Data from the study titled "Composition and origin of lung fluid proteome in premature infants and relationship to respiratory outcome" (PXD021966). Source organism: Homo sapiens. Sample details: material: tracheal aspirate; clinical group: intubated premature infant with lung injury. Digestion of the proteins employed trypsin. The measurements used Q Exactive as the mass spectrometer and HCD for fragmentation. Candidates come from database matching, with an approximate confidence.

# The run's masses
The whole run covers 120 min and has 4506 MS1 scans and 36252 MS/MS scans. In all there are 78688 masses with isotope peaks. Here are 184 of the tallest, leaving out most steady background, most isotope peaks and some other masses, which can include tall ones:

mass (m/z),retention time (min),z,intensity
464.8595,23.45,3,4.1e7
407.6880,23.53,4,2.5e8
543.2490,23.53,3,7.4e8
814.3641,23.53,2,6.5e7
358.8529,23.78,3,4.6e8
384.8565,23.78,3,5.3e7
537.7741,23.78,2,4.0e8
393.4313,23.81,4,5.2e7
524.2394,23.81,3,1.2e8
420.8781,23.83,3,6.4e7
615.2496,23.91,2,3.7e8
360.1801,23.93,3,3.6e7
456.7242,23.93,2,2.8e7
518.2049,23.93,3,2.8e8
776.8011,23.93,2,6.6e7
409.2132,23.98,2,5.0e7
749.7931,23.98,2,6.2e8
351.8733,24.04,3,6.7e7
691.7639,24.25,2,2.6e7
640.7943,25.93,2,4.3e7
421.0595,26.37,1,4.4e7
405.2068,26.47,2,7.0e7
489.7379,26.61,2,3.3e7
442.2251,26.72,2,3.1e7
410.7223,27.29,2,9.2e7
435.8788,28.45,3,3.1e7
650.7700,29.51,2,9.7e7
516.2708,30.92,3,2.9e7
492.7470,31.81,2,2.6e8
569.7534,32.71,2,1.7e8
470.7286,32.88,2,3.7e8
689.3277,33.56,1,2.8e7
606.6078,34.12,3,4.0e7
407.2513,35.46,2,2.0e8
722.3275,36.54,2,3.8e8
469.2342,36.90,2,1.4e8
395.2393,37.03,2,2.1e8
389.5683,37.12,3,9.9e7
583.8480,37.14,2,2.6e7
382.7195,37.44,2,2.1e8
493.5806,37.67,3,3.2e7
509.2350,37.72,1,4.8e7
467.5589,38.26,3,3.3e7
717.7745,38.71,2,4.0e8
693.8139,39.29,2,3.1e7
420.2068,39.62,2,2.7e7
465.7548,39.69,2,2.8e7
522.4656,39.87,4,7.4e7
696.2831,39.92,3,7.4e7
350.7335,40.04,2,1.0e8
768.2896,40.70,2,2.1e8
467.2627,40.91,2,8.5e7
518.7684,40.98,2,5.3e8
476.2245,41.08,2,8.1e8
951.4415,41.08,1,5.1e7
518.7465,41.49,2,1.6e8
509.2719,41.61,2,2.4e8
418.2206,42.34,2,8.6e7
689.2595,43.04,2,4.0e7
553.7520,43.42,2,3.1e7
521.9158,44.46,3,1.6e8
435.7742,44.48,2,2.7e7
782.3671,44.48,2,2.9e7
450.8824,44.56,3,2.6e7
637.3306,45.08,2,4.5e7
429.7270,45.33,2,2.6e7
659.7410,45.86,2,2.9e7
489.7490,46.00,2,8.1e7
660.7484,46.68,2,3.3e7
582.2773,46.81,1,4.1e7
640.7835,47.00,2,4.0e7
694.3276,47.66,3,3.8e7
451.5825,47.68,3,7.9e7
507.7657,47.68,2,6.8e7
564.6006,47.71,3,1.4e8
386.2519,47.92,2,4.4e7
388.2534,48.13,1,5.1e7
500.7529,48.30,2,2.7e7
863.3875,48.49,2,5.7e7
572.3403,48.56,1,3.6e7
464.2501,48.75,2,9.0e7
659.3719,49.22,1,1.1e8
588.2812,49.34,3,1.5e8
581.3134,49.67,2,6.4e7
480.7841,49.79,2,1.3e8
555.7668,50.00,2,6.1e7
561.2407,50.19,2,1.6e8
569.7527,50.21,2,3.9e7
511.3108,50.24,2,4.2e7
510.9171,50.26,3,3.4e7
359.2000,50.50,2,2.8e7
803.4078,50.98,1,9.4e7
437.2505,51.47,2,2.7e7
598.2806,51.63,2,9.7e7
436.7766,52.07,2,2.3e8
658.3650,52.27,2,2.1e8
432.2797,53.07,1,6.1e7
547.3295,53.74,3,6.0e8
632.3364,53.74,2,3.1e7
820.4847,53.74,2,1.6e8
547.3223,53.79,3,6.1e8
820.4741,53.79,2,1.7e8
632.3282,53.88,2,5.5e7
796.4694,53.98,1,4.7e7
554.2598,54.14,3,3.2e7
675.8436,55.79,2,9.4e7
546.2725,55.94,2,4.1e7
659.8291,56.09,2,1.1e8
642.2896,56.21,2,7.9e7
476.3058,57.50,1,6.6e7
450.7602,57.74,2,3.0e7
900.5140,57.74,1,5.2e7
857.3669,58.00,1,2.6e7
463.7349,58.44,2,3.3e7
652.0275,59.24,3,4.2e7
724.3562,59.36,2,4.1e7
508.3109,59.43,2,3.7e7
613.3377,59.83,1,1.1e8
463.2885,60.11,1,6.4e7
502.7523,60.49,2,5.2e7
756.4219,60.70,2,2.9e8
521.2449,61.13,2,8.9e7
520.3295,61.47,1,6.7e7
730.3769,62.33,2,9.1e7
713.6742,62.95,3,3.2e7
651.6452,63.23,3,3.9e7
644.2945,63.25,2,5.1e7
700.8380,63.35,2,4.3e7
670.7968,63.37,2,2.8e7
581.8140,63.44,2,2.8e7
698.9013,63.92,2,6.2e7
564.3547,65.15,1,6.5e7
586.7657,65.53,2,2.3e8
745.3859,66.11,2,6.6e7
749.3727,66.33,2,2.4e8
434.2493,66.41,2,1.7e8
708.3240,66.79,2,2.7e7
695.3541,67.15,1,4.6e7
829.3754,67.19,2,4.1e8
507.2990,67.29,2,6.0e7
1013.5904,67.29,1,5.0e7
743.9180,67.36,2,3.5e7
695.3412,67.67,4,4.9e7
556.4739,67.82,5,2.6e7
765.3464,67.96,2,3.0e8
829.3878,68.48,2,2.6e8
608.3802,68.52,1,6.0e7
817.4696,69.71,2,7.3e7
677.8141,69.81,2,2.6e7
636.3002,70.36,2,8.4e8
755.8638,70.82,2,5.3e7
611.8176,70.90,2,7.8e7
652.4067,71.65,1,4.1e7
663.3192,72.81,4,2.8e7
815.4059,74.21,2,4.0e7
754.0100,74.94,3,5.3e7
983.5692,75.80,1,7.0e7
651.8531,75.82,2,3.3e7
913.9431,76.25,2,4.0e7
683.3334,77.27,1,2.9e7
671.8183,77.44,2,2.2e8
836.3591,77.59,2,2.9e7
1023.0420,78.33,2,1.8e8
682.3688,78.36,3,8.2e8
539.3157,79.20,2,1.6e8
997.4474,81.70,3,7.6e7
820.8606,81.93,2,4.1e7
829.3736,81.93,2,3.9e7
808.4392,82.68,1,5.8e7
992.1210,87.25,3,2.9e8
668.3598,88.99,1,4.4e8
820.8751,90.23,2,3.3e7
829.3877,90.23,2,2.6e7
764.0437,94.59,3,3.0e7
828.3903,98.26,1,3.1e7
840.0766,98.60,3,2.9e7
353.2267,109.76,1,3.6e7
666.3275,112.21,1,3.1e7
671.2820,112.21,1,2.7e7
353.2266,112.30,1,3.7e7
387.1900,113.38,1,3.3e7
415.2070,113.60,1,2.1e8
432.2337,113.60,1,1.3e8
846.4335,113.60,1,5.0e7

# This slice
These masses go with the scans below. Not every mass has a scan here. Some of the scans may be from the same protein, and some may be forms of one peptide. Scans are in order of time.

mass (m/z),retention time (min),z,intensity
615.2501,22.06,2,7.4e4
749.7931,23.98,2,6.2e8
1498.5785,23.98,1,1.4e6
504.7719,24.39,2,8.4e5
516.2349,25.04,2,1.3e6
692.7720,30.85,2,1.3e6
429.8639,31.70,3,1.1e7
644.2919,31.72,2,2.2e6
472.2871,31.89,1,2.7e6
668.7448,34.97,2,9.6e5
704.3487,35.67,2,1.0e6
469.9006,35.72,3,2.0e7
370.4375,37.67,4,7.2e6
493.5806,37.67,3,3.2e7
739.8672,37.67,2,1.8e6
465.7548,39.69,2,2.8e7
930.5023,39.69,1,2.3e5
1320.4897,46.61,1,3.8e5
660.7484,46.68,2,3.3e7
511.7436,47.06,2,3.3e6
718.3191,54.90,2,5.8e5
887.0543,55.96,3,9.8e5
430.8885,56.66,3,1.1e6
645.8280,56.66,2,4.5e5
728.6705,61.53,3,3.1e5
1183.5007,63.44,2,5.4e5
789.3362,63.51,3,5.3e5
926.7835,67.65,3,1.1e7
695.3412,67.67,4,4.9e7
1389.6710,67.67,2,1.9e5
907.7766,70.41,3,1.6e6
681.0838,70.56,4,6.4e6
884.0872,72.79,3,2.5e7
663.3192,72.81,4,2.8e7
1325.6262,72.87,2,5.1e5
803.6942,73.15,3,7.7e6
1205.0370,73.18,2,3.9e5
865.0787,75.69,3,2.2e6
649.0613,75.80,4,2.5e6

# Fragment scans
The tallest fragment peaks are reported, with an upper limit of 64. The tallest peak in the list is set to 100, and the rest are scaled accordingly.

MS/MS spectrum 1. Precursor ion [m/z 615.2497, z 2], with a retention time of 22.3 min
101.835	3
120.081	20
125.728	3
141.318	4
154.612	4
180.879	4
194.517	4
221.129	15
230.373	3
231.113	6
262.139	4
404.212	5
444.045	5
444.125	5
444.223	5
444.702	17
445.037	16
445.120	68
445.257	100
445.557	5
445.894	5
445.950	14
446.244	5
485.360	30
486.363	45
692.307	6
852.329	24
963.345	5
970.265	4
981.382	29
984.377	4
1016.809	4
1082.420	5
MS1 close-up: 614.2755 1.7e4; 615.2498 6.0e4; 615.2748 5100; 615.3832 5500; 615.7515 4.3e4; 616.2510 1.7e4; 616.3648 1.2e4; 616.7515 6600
Peak assignments: 120.081 [Imm-F]; 221.129 [a2]; 231.113 [b2-H2O]; 262.139 [y2]; 404.212 [y4]; 692.307 [y6]; 852.329 [y7]; 981.382 [y8]; 1082.420 [y9]
Assignment: FTEC(cam)C(cam)QAADK, high, 99%

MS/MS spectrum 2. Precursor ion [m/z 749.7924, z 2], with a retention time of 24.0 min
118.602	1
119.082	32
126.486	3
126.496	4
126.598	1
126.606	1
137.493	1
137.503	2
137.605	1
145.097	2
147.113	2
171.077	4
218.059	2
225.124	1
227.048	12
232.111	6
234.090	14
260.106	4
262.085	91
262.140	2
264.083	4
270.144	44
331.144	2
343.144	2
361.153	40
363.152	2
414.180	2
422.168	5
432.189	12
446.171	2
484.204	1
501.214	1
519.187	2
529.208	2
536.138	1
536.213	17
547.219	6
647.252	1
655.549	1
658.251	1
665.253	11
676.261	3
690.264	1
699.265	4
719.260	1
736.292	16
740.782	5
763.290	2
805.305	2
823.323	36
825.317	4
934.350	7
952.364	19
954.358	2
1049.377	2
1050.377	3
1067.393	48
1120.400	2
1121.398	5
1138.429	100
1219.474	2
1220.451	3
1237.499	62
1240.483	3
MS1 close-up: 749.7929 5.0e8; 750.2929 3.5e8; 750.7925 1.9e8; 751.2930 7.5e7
Peak assignments: 147.113 [y1]; 232.111 [internal C(cam)V-CO]; 234.090 [a2]; 260.106 [internal C(cam)V]; 262.085 [b2]; 262.140 [y2]; 331.144 [internal C(cam)VA]; 343.144 [b3-H2O]; 361.153 [b3]; 414.180 [b4-H2O]; 422.168 [y3]; 432.189 [b4]; 446.171 [internal C(cam)VAD]; 519.187 [y4-NH3]; 529.208 [b5-H2O]; 536.213 [y4]; 547.219 [b5]; 658.251 [b6-H2O]; 665.253 [y5]; 676.261 [b6]; 690.264 [y12-H2O^2]; 699.265 [y12^2]; 719.260 [y6-NH3]; 736.292 [y6]; 740.782 [p-H2O^2]; 763.290 [b7]; 805.305 [y7-H2O]; 823.323 [y7]; 934.350 [y8-H2O]; 952.364 [y8]; 1049.377 [y9-H2O]; 1067.393 [y9]; 1121.398 [y10-NH3]; 1138.429 [y10]; 1237.499 [y11]
Assignment: TC(cam)VADESAENC(cam)DK, high, 99%

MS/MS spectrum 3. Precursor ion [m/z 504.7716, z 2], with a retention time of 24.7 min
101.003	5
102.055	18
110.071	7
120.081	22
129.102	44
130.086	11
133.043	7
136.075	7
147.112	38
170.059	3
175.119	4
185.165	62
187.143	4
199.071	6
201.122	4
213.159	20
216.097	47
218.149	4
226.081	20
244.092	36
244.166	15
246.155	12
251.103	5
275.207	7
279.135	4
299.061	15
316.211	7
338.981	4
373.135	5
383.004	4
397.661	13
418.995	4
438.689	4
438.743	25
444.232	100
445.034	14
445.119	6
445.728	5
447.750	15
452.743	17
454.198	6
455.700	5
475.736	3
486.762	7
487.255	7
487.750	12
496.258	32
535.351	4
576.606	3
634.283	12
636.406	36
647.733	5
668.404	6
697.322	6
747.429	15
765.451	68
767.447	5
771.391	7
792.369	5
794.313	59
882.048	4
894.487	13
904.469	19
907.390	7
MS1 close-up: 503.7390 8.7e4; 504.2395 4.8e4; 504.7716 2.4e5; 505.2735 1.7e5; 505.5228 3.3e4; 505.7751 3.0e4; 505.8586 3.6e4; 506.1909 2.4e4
Peak assignments: 102.055 [Imm-E]; 120.081 [Imm-F]; 129.102 [y1-H2O]; 130.086 [y1-NH3]; 147.112 [y1]; 216.097 [a2]; 226.081 [b2-H2O]; 244.092 [b2]; 275.207 [y2]; 373.135 [b3]; 438.743 [y7-H2O^2]; 447.750 [y7^2]; 496.258 [p-NH3^2]; 636.406 [y5]; 765.451 [y6]; 894.487 [y7]
Assignment: NEETFLKK, high, 99%

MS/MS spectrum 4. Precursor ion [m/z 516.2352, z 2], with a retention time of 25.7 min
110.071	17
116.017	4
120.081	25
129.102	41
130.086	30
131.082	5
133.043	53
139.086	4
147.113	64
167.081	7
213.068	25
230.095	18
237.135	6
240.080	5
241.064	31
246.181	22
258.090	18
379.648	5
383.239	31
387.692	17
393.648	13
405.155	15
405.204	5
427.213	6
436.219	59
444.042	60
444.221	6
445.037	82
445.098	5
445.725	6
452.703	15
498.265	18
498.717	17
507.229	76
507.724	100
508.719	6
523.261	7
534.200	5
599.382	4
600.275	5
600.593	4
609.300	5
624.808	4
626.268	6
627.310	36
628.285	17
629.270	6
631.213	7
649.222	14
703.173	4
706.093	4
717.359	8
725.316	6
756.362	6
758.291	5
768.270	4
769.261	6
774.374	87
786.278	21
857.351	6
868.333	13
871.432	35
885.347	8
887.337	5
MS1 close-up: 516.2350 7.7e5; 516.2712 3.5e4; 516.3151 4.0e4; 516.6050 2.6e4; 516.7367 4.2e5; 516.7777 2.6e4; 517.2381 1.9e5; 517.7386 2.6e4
Peak assignments: 110.071 [Imm-H]; 120.081 [Imm-F]; 129.102 [y1-H2O]; 130.086 [y1-NH3]; 133.043 [a1]; 147.113 [y1]; 230.095 [a2]; 237.135 [internal HV]; 240.080 [b2-H2O]; 246.181 [y2]; 258.090 [b2]; 383.239 [y3]; 387.692 [y6^2]; 393.648 [b6^2]; 405.155 [b3]; 427.213 [y7-H2O^2]; 436.219 [y7^2]; 498.265 [y4]; 507.229 [p-H2O^2]; 507.724 [p-NH3^2]; 534.200 [b4]; 609.300 [y5-H2O]; 627.310 [y5]; 631.213 [b5-H2O]; 649.222 [b5]; 756.362 [y6-H2O]; 758.291 [a6]; 768.270 [b6-H2O]; 774.374 [y6]; 786.278 [b6]; 871.432 [y7]; 885.347 [b7]
Assignment: C(cam)PFEDHVK, high, 99%

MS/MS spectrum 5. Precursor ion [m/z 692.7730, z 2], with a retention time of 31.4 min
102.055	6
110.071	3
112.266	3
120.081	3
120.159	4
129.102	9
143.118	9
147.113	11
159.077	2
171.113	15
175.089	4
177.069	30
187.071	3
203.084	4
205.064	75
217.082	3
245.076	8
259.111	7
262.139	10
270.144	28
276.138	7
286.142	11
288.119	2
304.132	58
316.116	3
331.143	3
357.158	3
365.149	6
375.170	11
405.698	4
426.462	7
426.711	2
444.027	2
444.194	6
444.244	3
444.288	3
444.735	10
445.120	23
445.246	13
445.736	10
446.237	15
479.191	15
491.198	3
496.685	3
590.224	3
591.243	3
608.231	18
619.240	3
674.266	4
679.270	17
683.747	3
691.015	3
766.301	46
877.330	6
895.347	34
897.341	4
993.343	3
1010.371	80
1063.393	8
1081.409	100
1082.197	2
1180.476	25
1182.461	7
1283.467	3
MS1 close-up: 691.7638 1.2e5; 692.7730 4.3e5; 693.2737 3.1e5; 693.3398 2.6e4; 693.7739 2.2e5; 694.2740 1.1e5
Peak assignments: 102.055 [Imm-E]; 129.102 [y1-H2O]; 143.118 [internal VA-CO]; 147.113 [y1]; 159.077 [internal SA]; 171.113 [internal VA]; 175.089 [internal CV-CO]; 177.069 [a2]; 187.071 [internal AD]; 203.084 [internal CV]; 205.064 [b2]; 217.082 [internal ES]; 245.076 [internal DE]; 262.139 [y2]; 276.138 [a3]; 288.119 [internal ESA]; 304.132 [b3]; 357.158 [b4-H2O]; 365.149 [y3]; 375.170 [b4]; 479.191 [y4]; 496.685 [y9-H2O^2]; 590.224 [y5-H2O]; 591.243 [a6]; 608.231 [y5]; 619.240 [b6]; 679.270 [y6]; 766.301 [y7]; 877.330 [y8-H2O]; 895.347 [y8]; 993.343 [y9-NH3]; 1010.371 [y9]; 1063.393 [y10-H2O]; 1081.409 [y10]; 1180.476 [y11]
Assignment: TCVADESAENCDK, high, 99%

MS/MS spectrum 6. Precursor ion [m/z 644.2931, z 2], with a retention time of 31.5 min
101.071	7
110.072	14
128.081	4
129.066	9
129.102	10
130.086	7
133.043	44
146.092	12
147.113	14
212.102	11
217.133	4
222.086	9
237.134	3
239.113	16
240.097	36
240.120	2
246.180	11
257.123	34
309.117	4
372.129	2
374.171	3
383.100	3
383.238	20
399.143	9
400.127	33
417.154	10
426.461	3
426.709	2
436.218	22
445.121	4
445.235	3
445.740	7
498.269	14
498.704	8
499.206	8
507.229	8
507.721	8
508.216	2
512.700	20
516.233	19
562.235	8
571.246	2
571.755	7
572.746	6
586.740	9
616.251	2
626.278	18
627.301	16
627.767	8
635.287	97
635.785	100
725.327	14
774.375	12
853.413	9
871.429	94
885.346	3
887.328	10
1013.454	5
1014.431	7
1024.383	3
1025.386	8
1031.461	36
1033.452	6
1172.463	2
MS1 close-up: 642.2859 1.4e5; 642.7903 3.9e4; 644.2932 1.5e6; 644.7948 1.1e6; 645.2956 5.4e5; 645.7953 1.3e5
Relative to scan 4, this peptide measures about 256.12 Da heavier. Shared peaks include scan 4's y1, y2, y3, y4, y6, y7 and y7^2.
Peak assignments: 101.071 [a1]; 110.072 [Imm-H]; 129.102 [y1-H2O]; 130.086 [y1-NH3]; 133.043 [Imm-C(cam)]; 147.113 [y1]; 237.134 [internal HV]; 239.113 [b2-H2O]; 240.097 [b2-NH3]; 246.180 [y2]; 257.123 [b2]; 374.171 [internal PFE]; 383.238 [y3]; 399.143 [b3-H2O]; 400.127 [b3-NH3]; 417.154 [b3]; 436.218 [y7^2]; 498.269 [y4]; 507.229 [y8-H2O^2]; 507.721 [y8-NH3^2]; 512.700 [b8-H2O^2]; 516.233 [y8^2]; 562.235 [b9-H2O^2]; 635.287 [p-H2O^2]; 635.785 [p-H2O^2 M+1]; 725.327 [internal PFEDHV]; 774.375 [y6]; 853.413 [y7-H2O]; 871.429 [y7]; 887.328 [b7-H2O]; 1013.454 [y8-H2O]; 1014.431 [y8-NH3]; 1024.383 [b8-H2O]; 1031.461 [y8]
Assignment: QQC(cam)PFEDHVK, high, 99%

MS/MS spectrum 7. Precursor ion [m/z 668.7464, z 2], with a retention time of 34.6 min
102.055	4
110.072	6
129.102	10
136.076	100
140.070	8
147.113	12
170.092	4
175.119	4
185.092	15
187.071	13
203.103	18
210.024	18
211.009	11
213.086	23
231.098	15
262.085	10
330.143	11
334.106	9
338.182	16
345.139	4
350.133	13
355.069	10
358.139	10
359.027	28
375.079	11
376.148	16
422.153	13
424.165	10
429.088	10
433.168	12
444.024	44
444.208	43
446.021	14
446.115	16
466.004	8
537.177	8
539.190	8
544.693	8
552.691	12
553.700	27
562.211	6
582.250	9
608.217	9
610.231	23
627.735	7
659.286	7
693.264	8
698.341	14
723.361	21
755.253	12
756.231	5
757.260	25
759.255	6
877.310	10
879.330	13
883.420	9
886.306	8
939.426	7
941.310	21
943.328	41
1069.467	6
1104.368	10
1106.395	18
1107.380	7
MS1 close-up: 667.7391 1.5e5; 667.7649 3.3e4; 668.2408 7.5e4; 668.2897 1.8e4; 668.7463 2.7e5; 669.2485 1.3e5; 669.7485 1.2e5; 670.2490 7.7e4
Peak assignments: 102.055 [a1]; 129.102 [y1-H2O]; 136.076 [Imm-Y]; 147.113 [y1]; 187.071 [internal GE]; 203.103 [a2]; 213.086 [b2-H2O]; 231.098 [b2]; 334.106 [internal GEM(ox)]; 350.133 [internal YGE]; 376.148 [b3-H2O]; 424.165 [y4]; 433.168 [b4-H2O]; 539.190 [y5]; 544.693 [y10-H2O^2]; 553.700 [y10^2]; 562.211 [b5-H2O]; 610.231 [y6]; 693.264 [y7-CH4SO]; 757.260 [y7]; 879.330 [y9-CH4SO]; 886.306 [y8]; 943.328 [y9]; 1106.395 [y10]
Assignment: ETYGEM(ox)ADCCAK, high, 99%

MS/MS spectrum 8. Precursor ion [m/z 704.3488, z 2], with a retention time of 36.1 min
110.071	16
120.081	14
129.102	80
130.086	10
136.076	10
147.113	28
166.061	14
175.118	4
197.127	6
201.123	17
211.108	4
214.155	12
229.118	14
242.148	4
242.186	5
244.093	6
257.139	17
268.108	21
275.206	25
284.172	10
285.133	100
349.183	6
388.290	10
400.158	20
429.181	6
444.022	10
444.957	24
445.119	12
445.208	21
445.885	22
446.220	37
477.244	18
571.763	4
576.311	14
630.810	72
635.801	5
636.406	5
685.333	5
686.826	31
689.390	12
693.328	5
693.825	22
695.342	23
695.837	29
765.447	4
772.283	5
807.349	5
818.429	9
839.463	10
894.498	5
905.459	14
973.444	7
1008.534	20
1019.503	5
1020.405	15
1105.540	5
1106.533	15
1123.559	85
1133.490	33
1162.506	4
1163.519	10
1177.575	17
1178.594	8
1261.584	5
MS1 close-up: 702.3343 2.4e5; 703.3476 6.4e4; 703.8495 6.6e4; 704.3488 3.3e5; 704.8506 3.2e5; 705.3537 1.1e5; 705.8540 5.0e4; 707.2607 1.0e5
Compared with scan 3, this peptide measures about 399.15 Da heavier. The peaks in common include that scan's y1, y2, y5, y6 and y7. Moved by the same mass: scan 3's b3 to 772.283 (b6 here).
Peak assignments: 110.071 [Imm-H]; 120.081 [Imm-F]; 129.102 [y1-H2O]; 130.086 [y1-NH3]; 147.113 [y1]; 242.186 [internal LK]; 244.093 [internal NE]; 257.139 [a2]; 275.206 [y2]; 285.133 [b2]; 388.290 [y3]; 400.158 [b3]; 630.810 [y10^2]; 636.406 [y5]; 695.342 [p-H2O^2]; 695.837 [p-NH3^2]; 765.447 [y6]; 772.283 [b6]; 894.498 [y7]; 1008.534 [y8]; 1020.405 [b8]; 1105.540 [y9-H2O]; 1106.533 [y9-NH3]; 1123.559 [y9]; 1133.490 [b9]; 1261.584 [b10]
Assignment: FHDNEETFLKK, high, 99%

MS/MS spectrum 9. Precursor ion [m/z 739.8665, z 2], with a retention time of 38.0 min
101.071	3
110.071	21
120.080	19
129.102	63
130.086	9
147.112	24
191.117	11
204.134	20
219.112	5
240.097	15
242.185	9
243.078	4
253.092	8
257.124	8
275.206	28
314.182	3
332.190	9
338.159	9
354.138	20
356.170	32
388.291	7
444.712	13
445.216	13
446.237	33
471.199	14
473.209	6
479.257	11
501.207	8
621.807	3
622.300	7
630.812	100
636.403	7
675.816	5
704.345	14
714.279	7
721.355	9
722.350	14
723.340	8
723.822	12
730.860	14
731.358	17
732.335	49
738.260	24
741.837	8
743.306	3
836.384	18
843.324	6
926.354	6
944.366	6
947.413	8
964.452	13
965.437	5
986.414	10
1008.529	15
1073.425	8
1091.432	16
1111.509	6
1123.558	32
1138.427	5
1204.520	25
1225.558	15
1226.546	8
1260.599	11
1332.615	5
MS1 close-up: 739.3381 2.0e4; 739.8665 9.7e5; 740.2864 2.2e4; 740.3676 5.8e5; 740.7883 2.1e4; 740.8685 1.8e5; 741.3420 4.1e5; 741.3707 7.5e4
Relative to scan 8, this peptide measures about 71.04 Da heavier. The peaks in common include scan 8's y1, y2, y3, y5, y8, y9 and y10^2. Shifted by that mass: scan 8's b2 to 356.170 (b3 here), b3 to 471.199 (b4 here), b6 to 843.324 (b7 here), b8 to 1091.432 (b9 here), b9 to 1204.520 (b10 here).
Peak assignments: 110.071 [Imm-H]; 120.080 [Imm-F]; 129.102 [y1-H2O]; 130.086 [y1-NH3]; 147.112 [y1]; 191.117 [a2]; 219.112 [b2]; 242.185 [internal LK]; 253.092 [internal HD]; 275.206 [y2]; 338.159 [b3-H2O]; 356.170 [b3]; 388.291 [y3]; 471.199 [b4]; 621.807 [y10-H2O^2]; 622.300 [y10-NH3^2]; 630.812 [y10^2]; 636.403 [y5]; 704.345 [y11^2]; 714.279 [b6]; 730.860 [p-H2O^2]; 731.358 [p-NH3^2]; 843.324 [b7]; 926.354 [b8-H2O]; 944.366 [b8]; 1008.529 [y8]; 1073.425 [b9-H2O]; 1091.432 [b9]; 1123.558 [y9]; 1204.520 [b10]; 1332.615 [b11]
Assignment: AFHDNEETFLKK, high, 99%

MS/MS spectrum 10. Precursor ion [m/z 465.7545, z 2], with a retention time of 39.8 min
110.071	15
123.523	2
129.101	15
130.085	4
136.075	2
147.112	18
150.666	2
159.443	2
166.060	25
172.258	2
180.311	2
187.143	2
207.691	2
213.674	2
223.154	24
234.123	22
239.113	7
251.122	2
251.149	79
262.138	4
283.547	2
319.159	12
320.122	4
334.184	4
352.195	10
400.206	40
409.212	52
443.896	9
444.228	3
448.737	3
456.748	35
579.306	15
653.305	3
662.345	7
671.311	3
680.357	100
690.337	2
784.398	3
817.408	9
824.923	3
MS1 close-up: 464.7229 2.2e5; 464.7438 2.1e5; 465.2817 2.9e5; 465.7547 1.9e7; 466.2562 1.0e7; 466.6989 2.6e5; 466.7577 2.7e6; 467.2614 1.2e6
Peak assignments: 110.071 [Imm-H]; 129.101 [y1-H2O]; 130.085 [y1-NH3]; 147.112 [y1]; 223.154 [a2]; 239.113 [internal HT]; 251.149 [b2]; 262.138 [y2]; 319.159 [y3]; 320.122 [internal FGD]; 334.184 [b3-H2O]; 352.195 [b3]; 400.206 [y7-H2O^2]; 409.212 [y7^2]; 456.748 [p-H2O^2]; 579.306 [y5]; 662.345 [y6-H2O]; 680.357 [y6]; 784.398 [b7]; 817.408 [y7]
Assignment: LHTLFGDK, high, 99%

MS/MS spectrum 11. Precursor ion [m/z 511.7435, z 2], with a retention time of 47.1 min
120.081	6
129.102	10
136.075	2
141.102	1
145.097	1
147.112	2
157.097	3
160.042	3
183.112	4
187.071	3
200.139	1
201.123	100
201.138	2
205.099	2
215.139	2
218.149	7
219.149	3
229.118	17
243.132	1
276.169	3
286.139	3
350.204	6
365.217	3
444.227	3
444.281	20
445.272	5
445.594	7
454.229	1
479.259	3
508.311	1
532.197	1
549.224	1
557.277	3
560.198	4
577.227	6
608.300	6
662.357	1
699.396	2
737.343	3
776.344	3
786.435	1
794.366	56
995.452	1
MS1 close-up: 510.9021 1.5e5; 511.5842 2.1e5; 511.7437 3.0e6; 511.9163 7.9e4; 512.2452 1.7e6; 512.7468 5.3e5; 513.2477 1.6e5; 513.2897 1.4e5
Peak assignments: 120.081 [Imm-F]; 187.071 [internal GE]; 200.139 [y2-H2O]; 201.123 [a2]; 218.149 [y2]; 229.118 [b2]; 276.169 [internal FK]; 286.139 [b3]; 365.217 [y3]; 454.229 [y8^2]; 479.259 [y4]; 608.300 [y5]; 737.343 [y6]; 794.366 [y7]
Assignment: DLGEENFKA, high, 99%

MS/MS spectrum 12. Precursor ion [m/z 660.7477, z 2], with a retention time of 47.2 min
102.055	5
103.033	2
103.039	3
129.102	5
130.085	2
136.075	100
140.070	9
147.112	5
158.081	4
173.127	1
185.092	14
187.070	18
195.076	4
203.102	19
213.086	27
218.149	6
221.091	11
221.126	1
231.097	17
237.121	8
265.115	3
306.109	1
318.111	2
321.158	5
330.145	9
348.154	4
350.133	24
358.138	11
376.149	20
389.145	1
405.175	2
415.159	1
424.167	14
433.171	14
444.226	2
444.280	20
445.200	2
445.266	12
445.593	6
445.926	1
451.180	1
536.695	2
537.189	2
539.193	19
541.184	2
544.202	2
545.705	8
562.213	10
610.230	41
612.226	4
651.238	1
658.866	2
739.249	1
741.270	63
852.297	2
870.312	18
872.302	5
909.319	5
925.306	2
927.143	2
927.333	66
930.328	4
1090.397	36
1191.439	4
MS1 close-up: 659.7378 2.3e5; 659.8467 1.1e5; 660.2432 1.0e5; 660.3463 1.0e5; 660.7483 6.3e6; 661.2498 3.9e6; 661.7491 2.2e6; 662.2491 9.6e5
Compared with scan 7, the neutral mass is about 16.00 Da lighter. Shared peaks include that scan's b2, y1, y4, y5 and y6. Shifted by that mass, divided by the ion's charge: scan 7's y7 to 741.270, y8 to 870.312, y9 to 927.333, y10 to 1090.397, y10^2 to 545.705.
Peak assignments: 102.055 [a1]; 129.102 [y1-H2O]; 130.085 [y1-NH3]; 136.075 [Imm-Y]; 147.112 [y1]; 187.070 [internal GE]; 203.102 [a2]; 213.086 [b2-H2O]; 218.149 [y2]; 221.091 [internal YG]; 231.097 [b2]; 237.121 [internal TY-CO]; 265.115 [internal TY]; 318.111 [internal GEM]; 321.158 [y3]; 350.133 [internal YGE]; 376.149 [b3-H2O]; 389.145 [internal GEMA]; 424.167 [y4]; 433.171 [b4-H2O]; 451.180 [b4]; 536.695 [y10-H2O^2]; 537.189 [y10-NH3^2]; 539.193 [y5]; 545.705 [y10^2]; 562.213 [b5-H2O]; 610.230 [y6]; 741.270 [y7]; 852.297 [y8-H2O]; 870.312 [y8]; 909.319 [y9-H2O]; 927.333 [y9]; 1090.397 [y10]; 1191.439 [y11]
Assignment: ETYGEMADCCAK, high, 99%

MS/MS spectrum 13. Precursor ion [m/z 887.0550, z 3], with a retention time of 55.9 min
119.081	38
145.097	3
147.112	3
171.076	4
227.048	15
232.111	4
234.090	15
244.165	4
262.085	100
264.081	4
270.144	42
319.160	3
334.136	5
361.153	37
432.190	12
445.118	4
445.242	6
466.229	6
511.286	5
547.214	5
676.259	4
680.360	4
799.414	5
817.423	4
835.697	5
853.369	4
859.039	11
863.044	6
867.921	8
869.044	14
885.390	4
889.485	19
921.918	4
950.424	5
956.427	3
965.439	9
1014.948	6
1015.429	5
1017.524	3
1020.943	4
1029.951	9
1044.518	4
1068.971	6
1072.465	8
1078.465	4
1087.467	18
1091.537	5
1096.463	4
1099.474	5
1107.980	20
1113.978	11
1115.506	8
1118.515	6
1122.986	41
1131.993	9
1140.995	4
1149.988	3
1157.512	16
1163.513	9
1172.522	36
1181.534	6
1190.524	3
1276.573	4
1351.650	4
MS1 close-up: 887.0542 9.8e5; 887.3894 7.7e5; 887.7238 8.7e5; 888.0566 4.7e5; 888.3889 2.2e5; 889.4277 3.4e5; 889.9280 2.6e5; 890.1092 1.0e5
Against scan 2, this peptide measures about 1160.57 Da heavier. Shared peaks include scan 2's b2, b3, b4, b5, b6 and y1.
Peak assignments: 147.112 [y1]; 234.090 [a2]; 262.085 [b2]; 319.160 [y3]; 361.153 [b3]; 432.190 [b4]; 466.229 [y4]; 547.214 [b5]; 676.259 [b6]; 680.360 [y6]; 799.414 [y7-H2O]; 817.423 [y7]; 853.369 [y21^3]; 1017.524 [y9]; 1140.995 [y19-H2O^2]
Assignment: TC(cam)VADESAENC(cam)DK(hex)SLHTLFGDK, medium, 75%

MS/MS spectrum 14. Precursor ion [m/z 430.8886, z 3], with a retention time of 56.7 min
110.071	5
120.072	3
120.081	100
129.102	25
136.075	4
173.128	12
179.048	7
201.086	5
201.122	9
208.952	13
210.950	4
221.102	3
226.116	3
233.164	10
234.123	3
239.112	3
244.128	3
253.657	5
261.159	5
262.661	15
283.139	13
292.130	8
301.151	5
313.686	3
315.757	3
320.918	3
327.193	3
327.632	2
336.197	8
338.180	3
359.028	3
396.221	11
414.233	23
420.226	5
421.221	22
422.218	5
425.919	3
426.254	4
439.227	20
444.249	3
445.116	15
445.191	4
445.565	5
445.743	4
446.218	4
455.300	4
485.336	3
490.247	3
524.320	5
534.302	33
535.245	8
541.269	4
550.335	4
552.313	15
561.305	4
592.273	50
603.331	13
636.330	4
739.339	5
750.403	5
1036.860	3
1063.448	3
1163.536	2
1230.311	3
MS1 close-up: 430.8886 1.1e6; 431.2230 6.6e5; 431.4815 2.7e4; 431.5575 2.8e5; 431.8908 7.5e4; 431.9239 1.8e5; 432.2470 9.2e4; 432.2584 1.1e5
Peak assignments: 110.071 [Imm-H]; 120.081 [Imm-F]; 173.128 [a2]; 179.048 [y1]; 201.122 [b2]; 221.102 [internal HT-H2O]; 233.164 [internal LF-CO]; 239.112 [internal HT]; 244.128 [internal DK]; 261.159 [internal LF]; 292.130 [y2]; 301.151 [internal GDK]; 338.180 [b3]; 414.233 [internal GDKL]; 420.226 [y3]; 421.221 [b4-H2O]; 439.227 [b4]; 524.320 [a5]; 534.302 [b5-H2O]; 535.245 [y4]; 552.313 [b5]; 592.273 [y5]; 739.339 [y6]
Assignment: SLHTLFGDKLC(cam), high, 99%

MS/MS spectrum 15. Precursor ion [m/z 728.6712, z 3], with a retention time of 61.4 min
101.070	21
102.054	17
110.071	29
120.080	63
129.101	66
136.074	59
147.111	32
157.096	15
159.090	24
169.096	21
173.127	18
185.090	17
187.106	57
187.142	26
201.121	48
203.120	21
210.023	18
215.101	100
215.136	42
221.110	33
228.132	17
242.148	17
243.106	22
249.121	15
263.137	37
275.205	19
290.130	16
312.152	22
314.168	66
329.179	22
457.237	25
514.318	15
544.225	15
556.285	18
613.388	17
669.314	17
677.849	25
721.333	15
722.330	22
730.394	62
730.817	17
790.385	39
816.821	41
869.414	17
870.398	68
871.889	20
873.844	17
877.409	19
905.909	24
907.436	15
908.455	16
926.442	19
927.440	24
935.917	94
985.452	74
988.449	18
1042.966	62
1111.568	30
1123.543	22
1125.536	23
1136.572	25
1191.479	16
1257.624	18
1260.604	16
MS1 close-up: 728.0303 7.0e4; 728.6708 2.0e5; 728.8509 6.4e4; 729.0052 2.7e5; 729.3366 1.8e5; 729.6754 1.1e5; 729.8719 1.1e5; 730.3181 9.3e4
Compared with scan 9, this peptide measures about 705.27 Da heavier. Shared peaks include scan 9's y1, y2 and y9.
Peak assignments: 102.054 [Imm-E]; 110.071 [Imm-H]; 120.080 [Imm-F]; 129.101 [y1-H2O]; 147.111 [y1]; 187.106 [a2]; 215.101 [b2]; 249.121 [internal TF]; 275.205 [y2]; 314.168 [b3]; 790.385 [y13^2]; 870.398 [y14^2]; 935.917 [y15^2]; 985.452 [y16^2]; 1042.966 [y17^2]; 1123.543 [y9]; 1260.604 [y10]
Assignment: VDVMC(cam)TAFHDNEETFLKK, high, 99%

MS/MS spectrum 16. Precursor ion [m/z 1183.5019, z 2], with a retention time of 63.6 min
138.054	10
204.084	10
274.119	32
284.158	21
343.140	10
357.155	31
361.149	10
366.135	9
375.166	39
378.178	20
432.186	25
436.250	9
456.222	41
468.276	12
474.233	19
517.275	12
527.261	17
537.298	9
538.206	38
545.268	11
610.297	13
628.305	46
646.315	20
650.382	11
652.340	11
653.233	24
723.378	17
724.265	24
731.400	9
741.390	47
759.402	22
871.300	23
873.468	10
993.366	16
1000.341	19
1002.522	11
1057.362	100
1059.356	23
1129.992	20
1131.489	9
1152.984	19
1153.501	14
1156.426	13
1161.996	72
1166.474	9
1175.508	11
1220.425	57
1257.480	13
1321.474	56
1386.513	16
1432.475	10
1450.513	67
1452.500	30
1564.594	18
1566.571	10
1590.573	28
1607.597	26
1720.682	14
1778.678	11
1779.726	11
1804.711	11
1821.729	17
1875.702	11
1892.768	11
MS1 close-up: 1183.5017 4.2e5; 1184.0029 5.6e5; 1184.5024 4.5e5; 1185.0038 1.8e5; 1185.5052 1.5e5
Peak assignments: 274.119 [b2]; 357.155 [b3-H2O]; 361.149 [y3-NH3]; 375.166 [b3]; 378.178 [y3]; 432.186 [internal C(cam)TVA]; 456.222 [b4-H2O]; 474.233 [b4]; 517.275 [a5]; 527.261 [b5-H2O]; 538.206 [y4]; 545.268 [b5]; 628.305 [b6-H2O]; 646.315 [b6]; 653.233 [y5]; 724.265 [y6]; 731.400 [a7]; 741.390 [b7-H2O]; 759.402 [b7]; 871.300 [y7]; 993.366 [y9-CH4SO]; 1000.341 [y8]; 1057.362 [y9]; 1156.426 [y10-CH4SO]; 1220.425 [y10]; 1257.480 [y11-CH4SO]; 1321.474 [y11]; 1386.513 [y12-CH4SO]; 1450.513 [y12]; 1590.573 [y13-NH3]; 1607.597 [y13]; 1720.682 [y14]; 1804.711 [y15-NH3]; 1821.729 [y15]; 1892.768 [y16]
Assignment: LC(cam)TVATLR(cit)ETYGEM(ox)ADC(cam)C(cam)AK, fairly high, 90%

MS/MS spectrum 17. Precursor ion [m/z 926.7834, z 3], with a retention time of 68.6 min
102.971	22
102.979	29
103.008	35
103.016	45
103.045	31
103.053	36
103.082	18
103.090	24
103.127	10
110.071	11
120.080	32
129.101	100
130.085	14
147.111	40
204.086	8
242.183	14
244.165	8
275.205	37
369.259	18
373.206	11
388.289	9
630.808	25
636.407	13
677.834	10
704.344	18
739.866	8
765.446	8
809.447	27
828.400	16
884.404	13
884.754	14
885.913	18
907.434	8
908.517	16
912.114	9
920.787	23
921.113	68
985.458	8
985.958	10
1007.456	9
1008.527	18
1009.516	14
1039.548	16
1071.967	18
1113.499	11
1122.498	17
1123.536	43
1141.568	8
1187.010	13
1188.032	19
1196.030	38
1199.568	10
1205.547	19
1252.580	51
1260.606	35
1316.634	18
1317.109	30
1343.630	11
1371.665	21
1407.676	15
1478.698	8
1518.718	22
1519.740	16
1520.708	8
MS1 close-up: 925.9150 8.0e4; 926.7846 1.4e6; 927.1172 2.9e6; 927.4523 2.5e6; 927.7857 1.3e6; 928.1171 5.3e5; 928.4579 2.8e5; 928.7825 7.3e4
Compared with scan 15, this peptide measures about 594.34 Da heavier. The peaks in common include scan 15's y1, y2, y10 and y16^2. Moved by the same mass: scan 15's b2 to 809.447 (b7 here), b3 to 908.517 (b8 here).
Peak assignments: 110.071 [Imm-H]; 120.080 [Imm-F]; 129.101 [y1-H2O]; 130.085 [y1-NH3]; 147.111 [y1]; 242.183 [internal LK]; 275.205 [y2]; 369.259 [b3]; 388.289 [y3]; 630.808 [y10^2]; 636.407 [y5]; 677.834 [b12-NH3^2]; 704.344 [y11^2]; 739.866 [y12^2]; 765.446 [y6]; 809.447 [b7]; 828.400 [b14^2]; 885.913 [b15^2]; 908.517 [b8]; 920.787 [p-H2O^3]; 921.113 [p-NH3^3]; 985.458 [y16^2]; 985.958 [y16^2 M+1]; 1007.456 [b17^2]; 1008.527 [y8]; 1039.548 [b9]; 1071.967 [b18^2]; 1113.499 [b19-H2O^2]; 1122.498 [b19^2]; 1187.010 [b20-H2O^2]; 1196.030 [b20^2]; 1199.568 [b10]; 1205.547 [y20^2]; 1252.580 [b21^2]; 1260.606 [y10]; 1316.634 [b22^2]; 1371.665 [b12]; 1407.676 [y11]; 1478.698 [y12]; 1518.718 [b13]
Assignment: LVRPEVDVMC(cam)TAFHDNEETFLKK, high, 99%

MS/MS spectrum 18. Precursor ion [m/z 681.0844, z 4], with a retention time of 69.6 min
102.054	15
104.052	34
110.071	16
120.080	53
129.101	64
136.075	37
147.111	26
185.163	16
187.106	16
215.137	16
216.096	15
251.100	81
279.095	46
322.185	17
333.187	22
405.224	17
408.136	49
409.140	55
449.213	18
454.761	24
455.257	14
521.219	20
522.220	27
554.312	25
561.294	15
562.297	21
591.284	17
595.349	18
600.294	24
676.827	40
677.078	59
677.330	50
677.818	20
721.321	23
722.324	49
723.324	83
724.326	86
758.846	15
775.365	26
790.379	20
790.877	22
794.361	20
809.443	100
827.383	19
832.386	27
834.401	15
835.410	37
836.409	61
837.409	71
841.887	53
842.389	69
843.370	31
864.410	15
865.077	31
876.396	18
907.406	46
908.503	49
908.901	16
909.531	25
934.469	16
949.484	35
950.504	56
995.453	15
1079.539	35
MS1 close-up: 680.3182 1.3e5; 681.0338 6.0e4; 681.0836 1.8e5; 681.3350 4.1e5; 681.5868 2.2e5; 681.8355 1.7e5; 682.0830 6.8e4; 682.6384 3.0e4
Relative to scan 17, the neutral mass is about 57.02 Da lighter. Recurring here: scan 17's b7, b8 and y1.
Peak assignments: 102.054 [Imm-E]; 104.052 [Imm-M]; 110.071 [Imm-H]; 120.080 [Imm-F]; 129.101 [y1-H2O]; 147.111 [y1]; 185.163 [a2]; 405.224 [b7^2]; 454.761 [b8^2]; 595.349 [b5]; 676.827 [p-NH3^4]; 677.078 [p-NH3^4 M+1]; 677.330 [p-NH3^4 M+2]; 790.379 [y13^2]; 790.877 [b14-H2O^2]; 809.443 [b7]; 841.887 [y14^2]; 842.389 [y14^2 M+1]; 907.406 [y15^2]; 908.503 [b8]
Assignment: LVRPEVDVMCTAFHDNEETFLKK, fairly high, 90%

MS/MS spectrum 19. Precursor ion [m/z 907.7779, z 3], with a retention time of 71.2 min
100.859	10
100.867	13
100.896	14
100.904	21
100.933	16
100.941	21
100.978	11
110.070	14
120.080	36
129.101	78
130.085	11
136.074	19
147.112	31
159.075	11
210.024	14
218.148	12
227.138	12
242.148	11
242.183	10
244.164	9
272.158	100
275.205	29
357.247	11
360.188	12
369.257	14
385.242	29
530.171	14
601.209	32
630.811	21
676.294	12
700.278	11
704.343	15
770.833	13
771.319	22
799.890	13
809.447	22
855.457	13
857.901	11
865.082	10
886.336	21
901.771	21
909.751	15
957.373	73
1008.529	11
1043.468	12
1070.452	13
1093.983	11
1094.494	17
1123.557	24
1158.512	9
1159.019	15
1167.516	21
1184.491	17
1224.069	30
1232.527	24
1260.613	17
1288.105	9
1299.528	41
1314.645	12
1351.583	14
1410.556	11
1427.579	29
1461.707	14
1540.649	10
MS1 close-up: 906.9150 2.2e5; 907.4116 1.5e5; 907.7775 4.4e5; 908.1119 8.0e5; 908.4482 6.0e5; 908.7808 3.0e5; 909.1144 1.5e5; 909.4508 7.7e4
Against scan 17, the neutral mass is about 57.02 Da lighter. The peaks in common include scan 17's b3, b7, y1, y2, y8, y10, y10^2 and y11^2. Moved by the same mass, divided by the ion's charge: that scan's b12 to 1314.645, b13 to 1461.707, b14^2 to 799.890, b18^2 to 1043.468, b19^2 to 1093.983.
Peak assignments: 110.070 [Imm-H]; 120.080 [Imm-F]; 129.101 [y1-H2O]; 130.085 [y1-NH3]; 147.112 [y1]; 275.205 [y2]; 369.257 [b3]; 630.811 [y10^2]; 704.343 [y11^2]; 799.890 [b14^2]; 809.447 [b7]; 901.771 [p-H2O^3]; 1008.529 [y8]; 1043.468 [b18^2]; 1093.983 [b19^2]; 1094.494 [b19^2 M+1]; 1123.557 [y9]; 1158.512 [b20-H2O^2]; 1159.019 [b20-NH3^2]; 1167.516 [b20^2]; 1224.069 [b21^2]; 1260.613 [y10]; 1288.105 [b22^2]; 1314.645 [b12]; 1461.707 [b13]
Assignment: LVRPEVDVMCTAFHDNEETFLKK, high, 99%

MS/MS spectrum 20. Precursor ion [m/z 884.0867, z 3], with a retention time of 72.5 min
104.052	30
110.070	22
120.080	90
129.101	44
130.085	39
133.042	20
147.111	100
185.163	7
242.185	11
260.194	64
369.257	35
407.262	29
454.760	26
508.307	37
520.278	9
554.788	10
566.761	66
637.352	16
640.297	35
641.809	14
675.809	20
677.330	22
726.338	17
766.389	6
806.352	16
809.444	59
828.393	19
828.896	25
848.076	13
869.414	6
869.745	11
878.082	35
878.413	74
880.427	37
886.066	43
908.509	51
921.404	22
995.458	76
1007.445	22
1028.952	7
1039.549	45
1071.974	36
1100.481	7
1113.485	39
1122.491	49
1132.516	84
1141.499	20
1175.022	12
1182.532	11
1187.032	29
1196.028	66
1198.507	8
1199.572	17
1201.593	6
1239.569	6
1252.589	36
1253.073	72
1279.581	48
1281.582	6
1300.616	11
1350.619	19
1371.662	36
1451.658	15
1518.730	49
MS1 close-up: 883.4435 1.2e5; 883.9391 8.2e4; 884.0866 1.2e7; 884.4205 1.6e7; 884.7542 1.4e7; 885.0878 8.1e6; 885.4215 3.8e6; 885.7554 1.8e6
Against scan 18, the neutral mass is about 71.07 Da lighter. Recurring here: that scan's b7, b8, b8^2 and y1. Shifted by that mass, divided by the ion's charge: that scan's y14^2 to 806.352 (y13^2 here).
Peak assignments: 104.052 [Imm-M]; 110.070 [Imm-H]; 120.080 [Imm-F]; 129.101 [y1-H2O]; 130.085 [y1-NH3]; 133.042 [Imm-C(cam)]; 147.111 [y1]; 185.163 [a2]; 242.185 [y2-H2O]; 260.194 [y2]; 369.257 [b3]; 407.262 [y3]; 454.760 [b8^2]; 508.307 [y4]; 520.278 [b9^2]; 566.761 [y9^2]; 637.352 [y5]; 640.297 [y10^2]; 641.809 [b11-H2O^2]; 675.809 [y11^2]; 677.330 [b12-H2O^2]; 726.338 [y12^2]; 766.389 [y6]; 806.352 [y13^2]; 809.444 [b7]; 828.393 [b14^2]; 828.896 [b14^2 M+1]; 878.082 [p-H2O^3]; 878.413 [p-NH3^3]; 880.427 [y7]; 908.509 [b8]; 921.404 [y15^2]; 995.458 [y8]; 1007.445 [b17^2]; 1039.549 [b9]; 1071.974 [b18^2]; 1113.485 [b19-H2O^2]; 1122.491 [b19^2]; 1132.516 [y9]; 1141.499 [y19^2]; 1187.032 [b20-H2O^2]; 1196.028 [b20^2]; 1199.572 [b10]; 1279.581 [y10]; 1300.616 [b11]; 1350.619 [y11]; 1371.662 [b12]; 1451.658 [y12]; 1518.730 [b13]
Assignment: LVRPEVDVMC(cam)TAFHDNEETFLK, high, 99%

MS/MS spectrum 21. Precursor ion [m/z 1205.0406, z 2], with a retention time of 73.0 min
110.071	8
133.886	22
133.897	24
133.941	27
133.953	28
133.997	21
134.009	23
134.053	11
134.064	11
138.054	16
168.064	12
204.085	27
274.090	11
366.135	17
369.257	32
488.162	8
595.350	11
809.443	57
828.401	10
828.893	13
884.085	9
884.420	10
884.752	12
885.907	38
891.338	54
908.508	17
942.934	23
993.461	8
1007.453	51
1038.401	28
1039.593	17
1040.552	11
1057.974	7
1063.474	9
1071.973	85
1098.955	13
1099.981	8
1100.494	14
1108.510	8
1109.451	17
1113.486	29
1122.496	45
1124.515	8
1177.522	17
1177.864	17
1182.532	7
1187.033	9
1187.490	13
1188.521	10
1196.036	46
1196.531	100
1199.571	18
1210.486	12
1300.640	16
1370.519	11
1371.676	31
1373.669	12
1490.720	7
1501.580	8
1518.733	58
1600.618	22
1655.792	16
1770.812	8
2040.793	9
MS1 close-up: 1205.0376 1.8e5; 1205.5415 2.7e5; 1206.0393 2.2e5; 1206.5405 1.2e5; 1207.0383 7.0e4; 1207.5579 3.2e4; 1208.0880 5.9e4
Against scan 20, the neutral mass is about 241.17 Da lighter. Recurring here: scan 20's b10, b11, b12, b13, b14^2, b17^2, b18^2 and b19^2. Shifted by that mass: scan 20's y9 to 891.338 (y7 here), y10 to 1038.401 (y8 here), y11 to 1109.451 (y9 here), y12 to 1210.486 (y10 here).
Peak assignments: 110.071 [Imm-H]; 369.257 [b3]; 595.350 [b5]; 809.443 [b7]; 828.401 [b14^2]; 885.907 [b15^2]; 891.338 [y7]; 908.508 [b8]; 942.934 [b16^2]; 1007.453 [b17^2]; 1038.401 [y8]; 1063.474 [b18-NH3^2]; 1071.973 [b18^2]; 1098.955 [y18^2]; 1109.451 [y9]; 1113.486 [b19-H2O^2]; 1122.496 [b19^2]; 1182.532 [b10-NH3]; 1196.036 [p-H2O^2]; 1196.531 [p-NH3^2]; 1199.571 [b10]; 1210.486 [y10]; 1300.640 [b11]; 1370.519 [y11]; 1371.676 [b12]; 1501.580 [y12]; 1518.733 [b13]; 1600.618 [y13]; 1655.792 [b14]; 1770.812 [b15]; 2040.793 [y17]
Assignment: LVRPEVDVMC(cam)TAFHDNEETF, high, 99%

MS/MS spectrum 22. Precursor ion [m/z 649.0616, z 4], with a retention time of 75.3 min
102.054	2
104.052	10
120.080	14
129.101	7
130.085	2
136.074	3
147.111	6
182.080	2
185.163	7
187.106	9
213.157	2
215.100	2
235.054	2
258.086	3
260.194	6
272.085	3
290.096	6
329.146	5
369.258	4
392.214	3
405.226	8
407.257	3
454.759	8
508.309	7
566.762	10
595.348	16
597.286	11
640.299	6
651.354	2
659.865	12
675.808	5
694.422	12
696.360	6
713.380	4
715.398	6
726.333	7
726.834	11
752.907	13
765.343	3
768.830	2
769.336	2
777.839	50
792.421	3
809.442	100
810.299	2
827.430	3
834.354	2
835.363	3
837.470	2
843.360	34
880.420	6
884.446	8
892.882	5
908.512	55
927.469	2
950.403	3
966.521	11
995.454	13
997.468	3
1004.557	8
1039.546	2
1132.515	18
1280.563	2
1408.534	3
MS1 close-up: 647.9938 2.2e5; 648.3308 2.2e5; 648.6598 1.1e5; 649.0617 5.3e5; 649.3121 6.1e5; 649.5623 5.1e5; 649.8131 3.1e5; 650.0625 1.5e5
Against scan 20, this peptide measures about 57.02 Da lighter. Shared peaks include that scan's y3, y4, y8, y9, y9^2, y10^2, y11^2 and y12^2. Shifted by that mass, divided by the ion's charge: that scan's y13^2 to 777.839, y15^2 to 892.882.
Peak assignments: 102.054 [Imm-E]; 104.052 [Imm-M]; 120.080 [Imm-F]; 129.101 [y1-H2O]; 130.085 [y1-NH3]; 147.111 [y1]; 185.163 [a2]; 187.106 [internal VD-CO]; 213.157 [b2]; 215.100 [internal VD]; 235.054 [internal MC]; 260.194 [y2]; 369.258 [b3]; 405.226 [b7^2]; 407.257 [y3]; 454.759 [b8^2]; 508.309 [y4]; 566.762 [y9^2]; 595.348 [b5]; 640.299 [y10^2]; 675.808 [y11^2]; 694.422 [b6]; 726.333 [y12^2]; 726.834 [y12^2 M+1]; 768.830 [y13-H2O^2]; 769.336 [y13-NH3^2]; 777.839 [y13^2]; 792.421 [b7-NH3]; 809.442 [b7]; 834.354 [y14-H2O^2]; 843.360 [y14^2]; 892.882 [y15^2]; 908.512 [b8]; 950.403 [y16^2]; 995.454 [y8]; 1039.546 [b9]; 1132.515 [y9]
Assignment: LVRPEVDVMCTAFHDNEETFLK, high, 99%

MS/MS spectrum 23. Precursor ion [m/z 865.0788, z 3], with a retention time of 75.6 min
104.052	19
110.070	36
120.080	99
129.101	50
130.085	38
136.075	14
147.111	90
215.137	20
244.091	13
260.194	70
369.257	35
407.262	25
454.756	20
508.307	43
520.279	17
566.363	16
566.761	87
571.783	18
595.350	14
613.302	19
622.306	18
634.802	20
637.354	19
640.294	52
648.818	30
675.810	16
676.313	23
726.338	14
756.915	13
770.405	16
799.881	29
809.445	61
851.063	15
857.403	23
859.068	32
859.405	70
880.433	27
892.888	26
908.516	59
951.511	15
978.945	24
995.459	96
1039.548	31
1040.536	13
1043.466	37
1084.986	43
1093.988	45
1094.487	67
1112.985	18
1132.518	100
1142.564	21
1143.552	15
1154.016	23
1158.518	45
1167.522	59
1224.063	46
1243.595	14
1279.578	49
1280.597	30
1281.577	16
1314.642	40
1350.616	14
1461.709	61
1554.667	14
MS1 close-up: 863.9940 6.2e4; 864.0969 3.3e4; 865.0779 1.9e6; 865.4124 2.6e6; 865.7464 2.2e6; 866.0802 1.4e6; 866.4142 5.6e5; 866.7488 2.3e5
The same neutral mass as scan 22, at another charge and at about the same time. Shared peaks include that scan's y4, y8, y9, y9^2, y10^2, y11^2, y12^2 and y15^2.
Peak assignments: 104.052 [Imm-M]; 110.070 [Imm-H]; 120.080 [Imm-F]; 129.101 [y1-H2O]; 130.085 [y1-NH3]; 147.111 [y1]; 244.091 [internal NE]; 260.194 [y2]; 369.257 [b3]; 407.262 [y3]; 454.756 [b8^2]; 508.307 [y4]; 520.279 [b9^2]; 566.761 [y9^2]; 571.783 [b10^2]; 595.350 [b5]; 613.302 [b11-H2O^2]; 622.306 [b11^2]; 637.354 [y5]; 640.294 [y10^2]; 648.818 [b12-H2O^2]; 675.810 [y11^2]; 676.313 [y11^2 M+1]; 726.338 [y12^2]; 799.881 [b14^2]; 809.445 [b7]; 857.403 [b15^2]; 859.068 [p-H2O^3]; 859.405 [p-NH3^3]; 880.433 [y7]; 892.888 [y15^2]; 908.516 [b8]; 978.945 [b17^2]; 995.459 [y8]; 1039.548 [b9]; 1043.466 [b18^2]; 1084.986 [b19-H2O^2]; 1093.988 [b19^2]; 1094.487 [b19^2 M+1]; 1112.985 [y19^2]; 1132.518 [y9]; 1142.564 [b10]; 1158.518 [b20-H2O^2]; 1167.522 [b20^2]; 1224.063 [b21^2]; 1243.595 [b11]; 1279.578 [y10]; 1314.642 [b12]; 1350.616 [y11]; 1461.709 [b13]; 1554.667 [y13]
Assignment: LVRPEVDVMCTAFHDNEETFLK, high, 99%

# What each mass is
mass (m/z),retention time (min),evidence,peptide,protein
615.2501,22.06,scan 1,FTEC(cam)C(cam)QAADK,ALB
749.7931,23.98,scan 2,TC(cam)VADESAENC(cam)DK,ALB
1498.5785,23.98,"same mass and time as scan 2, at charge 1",TC(cam)VADESAENC(cam)DK,ALB
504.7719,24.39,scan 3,NEETFLKK,ALB
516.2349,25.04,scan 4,C(cam)PFEDHVK,ALB
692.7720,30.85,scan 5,TCVADESAENCDK,ALB
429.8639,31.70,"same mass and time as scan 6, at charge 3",QQC(cam)PFEDHVK,ALB
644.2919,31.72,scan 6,QQC(cam)PFEDHVK,ALB
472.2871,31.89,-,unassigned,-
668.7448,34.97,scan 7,ETYGEM(ox)ADCCAK,ALB
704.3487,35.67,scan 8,FHDNEETFLKK,ALB
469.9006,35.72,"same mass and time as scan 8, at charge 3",FHDNEETFLKK,ALB
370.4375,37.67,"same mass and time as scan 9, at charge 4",AFHDNEETFLKK,ALB
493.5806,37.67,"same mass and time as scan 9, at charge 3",AFHDNEETFLKK,ALB
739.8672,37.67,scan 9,AFHDNEETFLKK,ALB
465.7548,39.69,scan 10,LHTLFGDK,ALB
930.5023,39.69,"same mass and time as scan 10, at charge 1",LHTLFGDK,ALB
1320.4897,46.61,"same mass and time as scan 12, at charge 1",ETYGEMADCCAK,ALB
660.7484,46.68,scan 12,ETYGEMADCCAK,ALB
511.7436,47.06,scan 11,DLGEENFKA,ALB
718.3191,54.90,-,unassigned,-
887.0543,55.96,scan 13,TC(cam)VADESAENC(cam)DK(hex)SLHTLFGDK (uncertain),"ALB, if the peptide is right"
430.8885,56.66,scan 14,SLHTLFGDKLC(cam),ALB
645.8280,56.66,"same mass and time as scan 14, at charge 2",SLHTLFGDKLC(cam),ALB
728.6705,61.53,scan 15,VDVMC(cam)TAFHDNEETFLKK,ALB
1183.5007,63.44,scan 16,LC(cam)TVATLR(cit)ETYGEM(ox)ADC(cam)C(cam)AK,ALB
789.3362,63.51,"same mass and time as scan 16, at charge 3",LC(cam)TVATLR(cit)ETYGEM(ox)ADC(cam)C(cam)AK,ALB
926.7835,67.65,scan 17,LVRPEVDVMC(cam)TAFHDNEETFLKK,ALB
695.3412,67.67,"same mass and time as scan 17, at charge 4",LVRPEVDVMC(cam)TAFHDNEETFLKK,ALB
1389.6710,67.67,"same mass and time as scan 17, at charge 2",LVRPEVDVMC(cam)TAFHDNEETFLKK,ALB
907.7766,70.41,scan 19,LVRPEVDVMCTAFHDNEETFLKK,ALB
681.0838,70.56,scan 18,LVRPEVDVMCTAFHDNEETFLKK,ALB
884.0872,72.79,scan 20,LVRPEVDVMC(cam)TAFHDNEETFLK,ALB
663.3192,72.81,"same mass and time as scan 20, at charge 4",LVRPEVDVMC(cam)TAFHDNEETFLK,ALB
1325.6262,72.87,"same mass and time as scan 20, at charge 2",LVRPEVDVMC(cam)TAFHDNEETFLK,ALB
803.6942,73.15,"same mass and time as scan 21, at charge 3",LVRPEVDVMC(cam)TAFHDNEETF,ALB
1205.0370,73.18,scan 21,LVRPEVDVMC(cam)TAFHDNEETF,ALB
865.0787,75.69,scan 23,LVRPEVDVMCTAFHDNEETFLK,ALB
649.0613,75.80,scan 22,LVRPEVDVMCTAFHDNEETFLK,ALB

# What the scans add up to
- Scans 1, 2, 3, 4, 5, 6, 7, 8, 9, 10, 11, 12, 14, 15, 16, 17, 18, 19, 20, 21, 22 and 23: 16 peptides of Albumin (ALB, P02768). These scans cover residues 37-45, 56-65, 76-117, 139-161 and 189-198 of its 609 residues. Scan 13 may belong here too.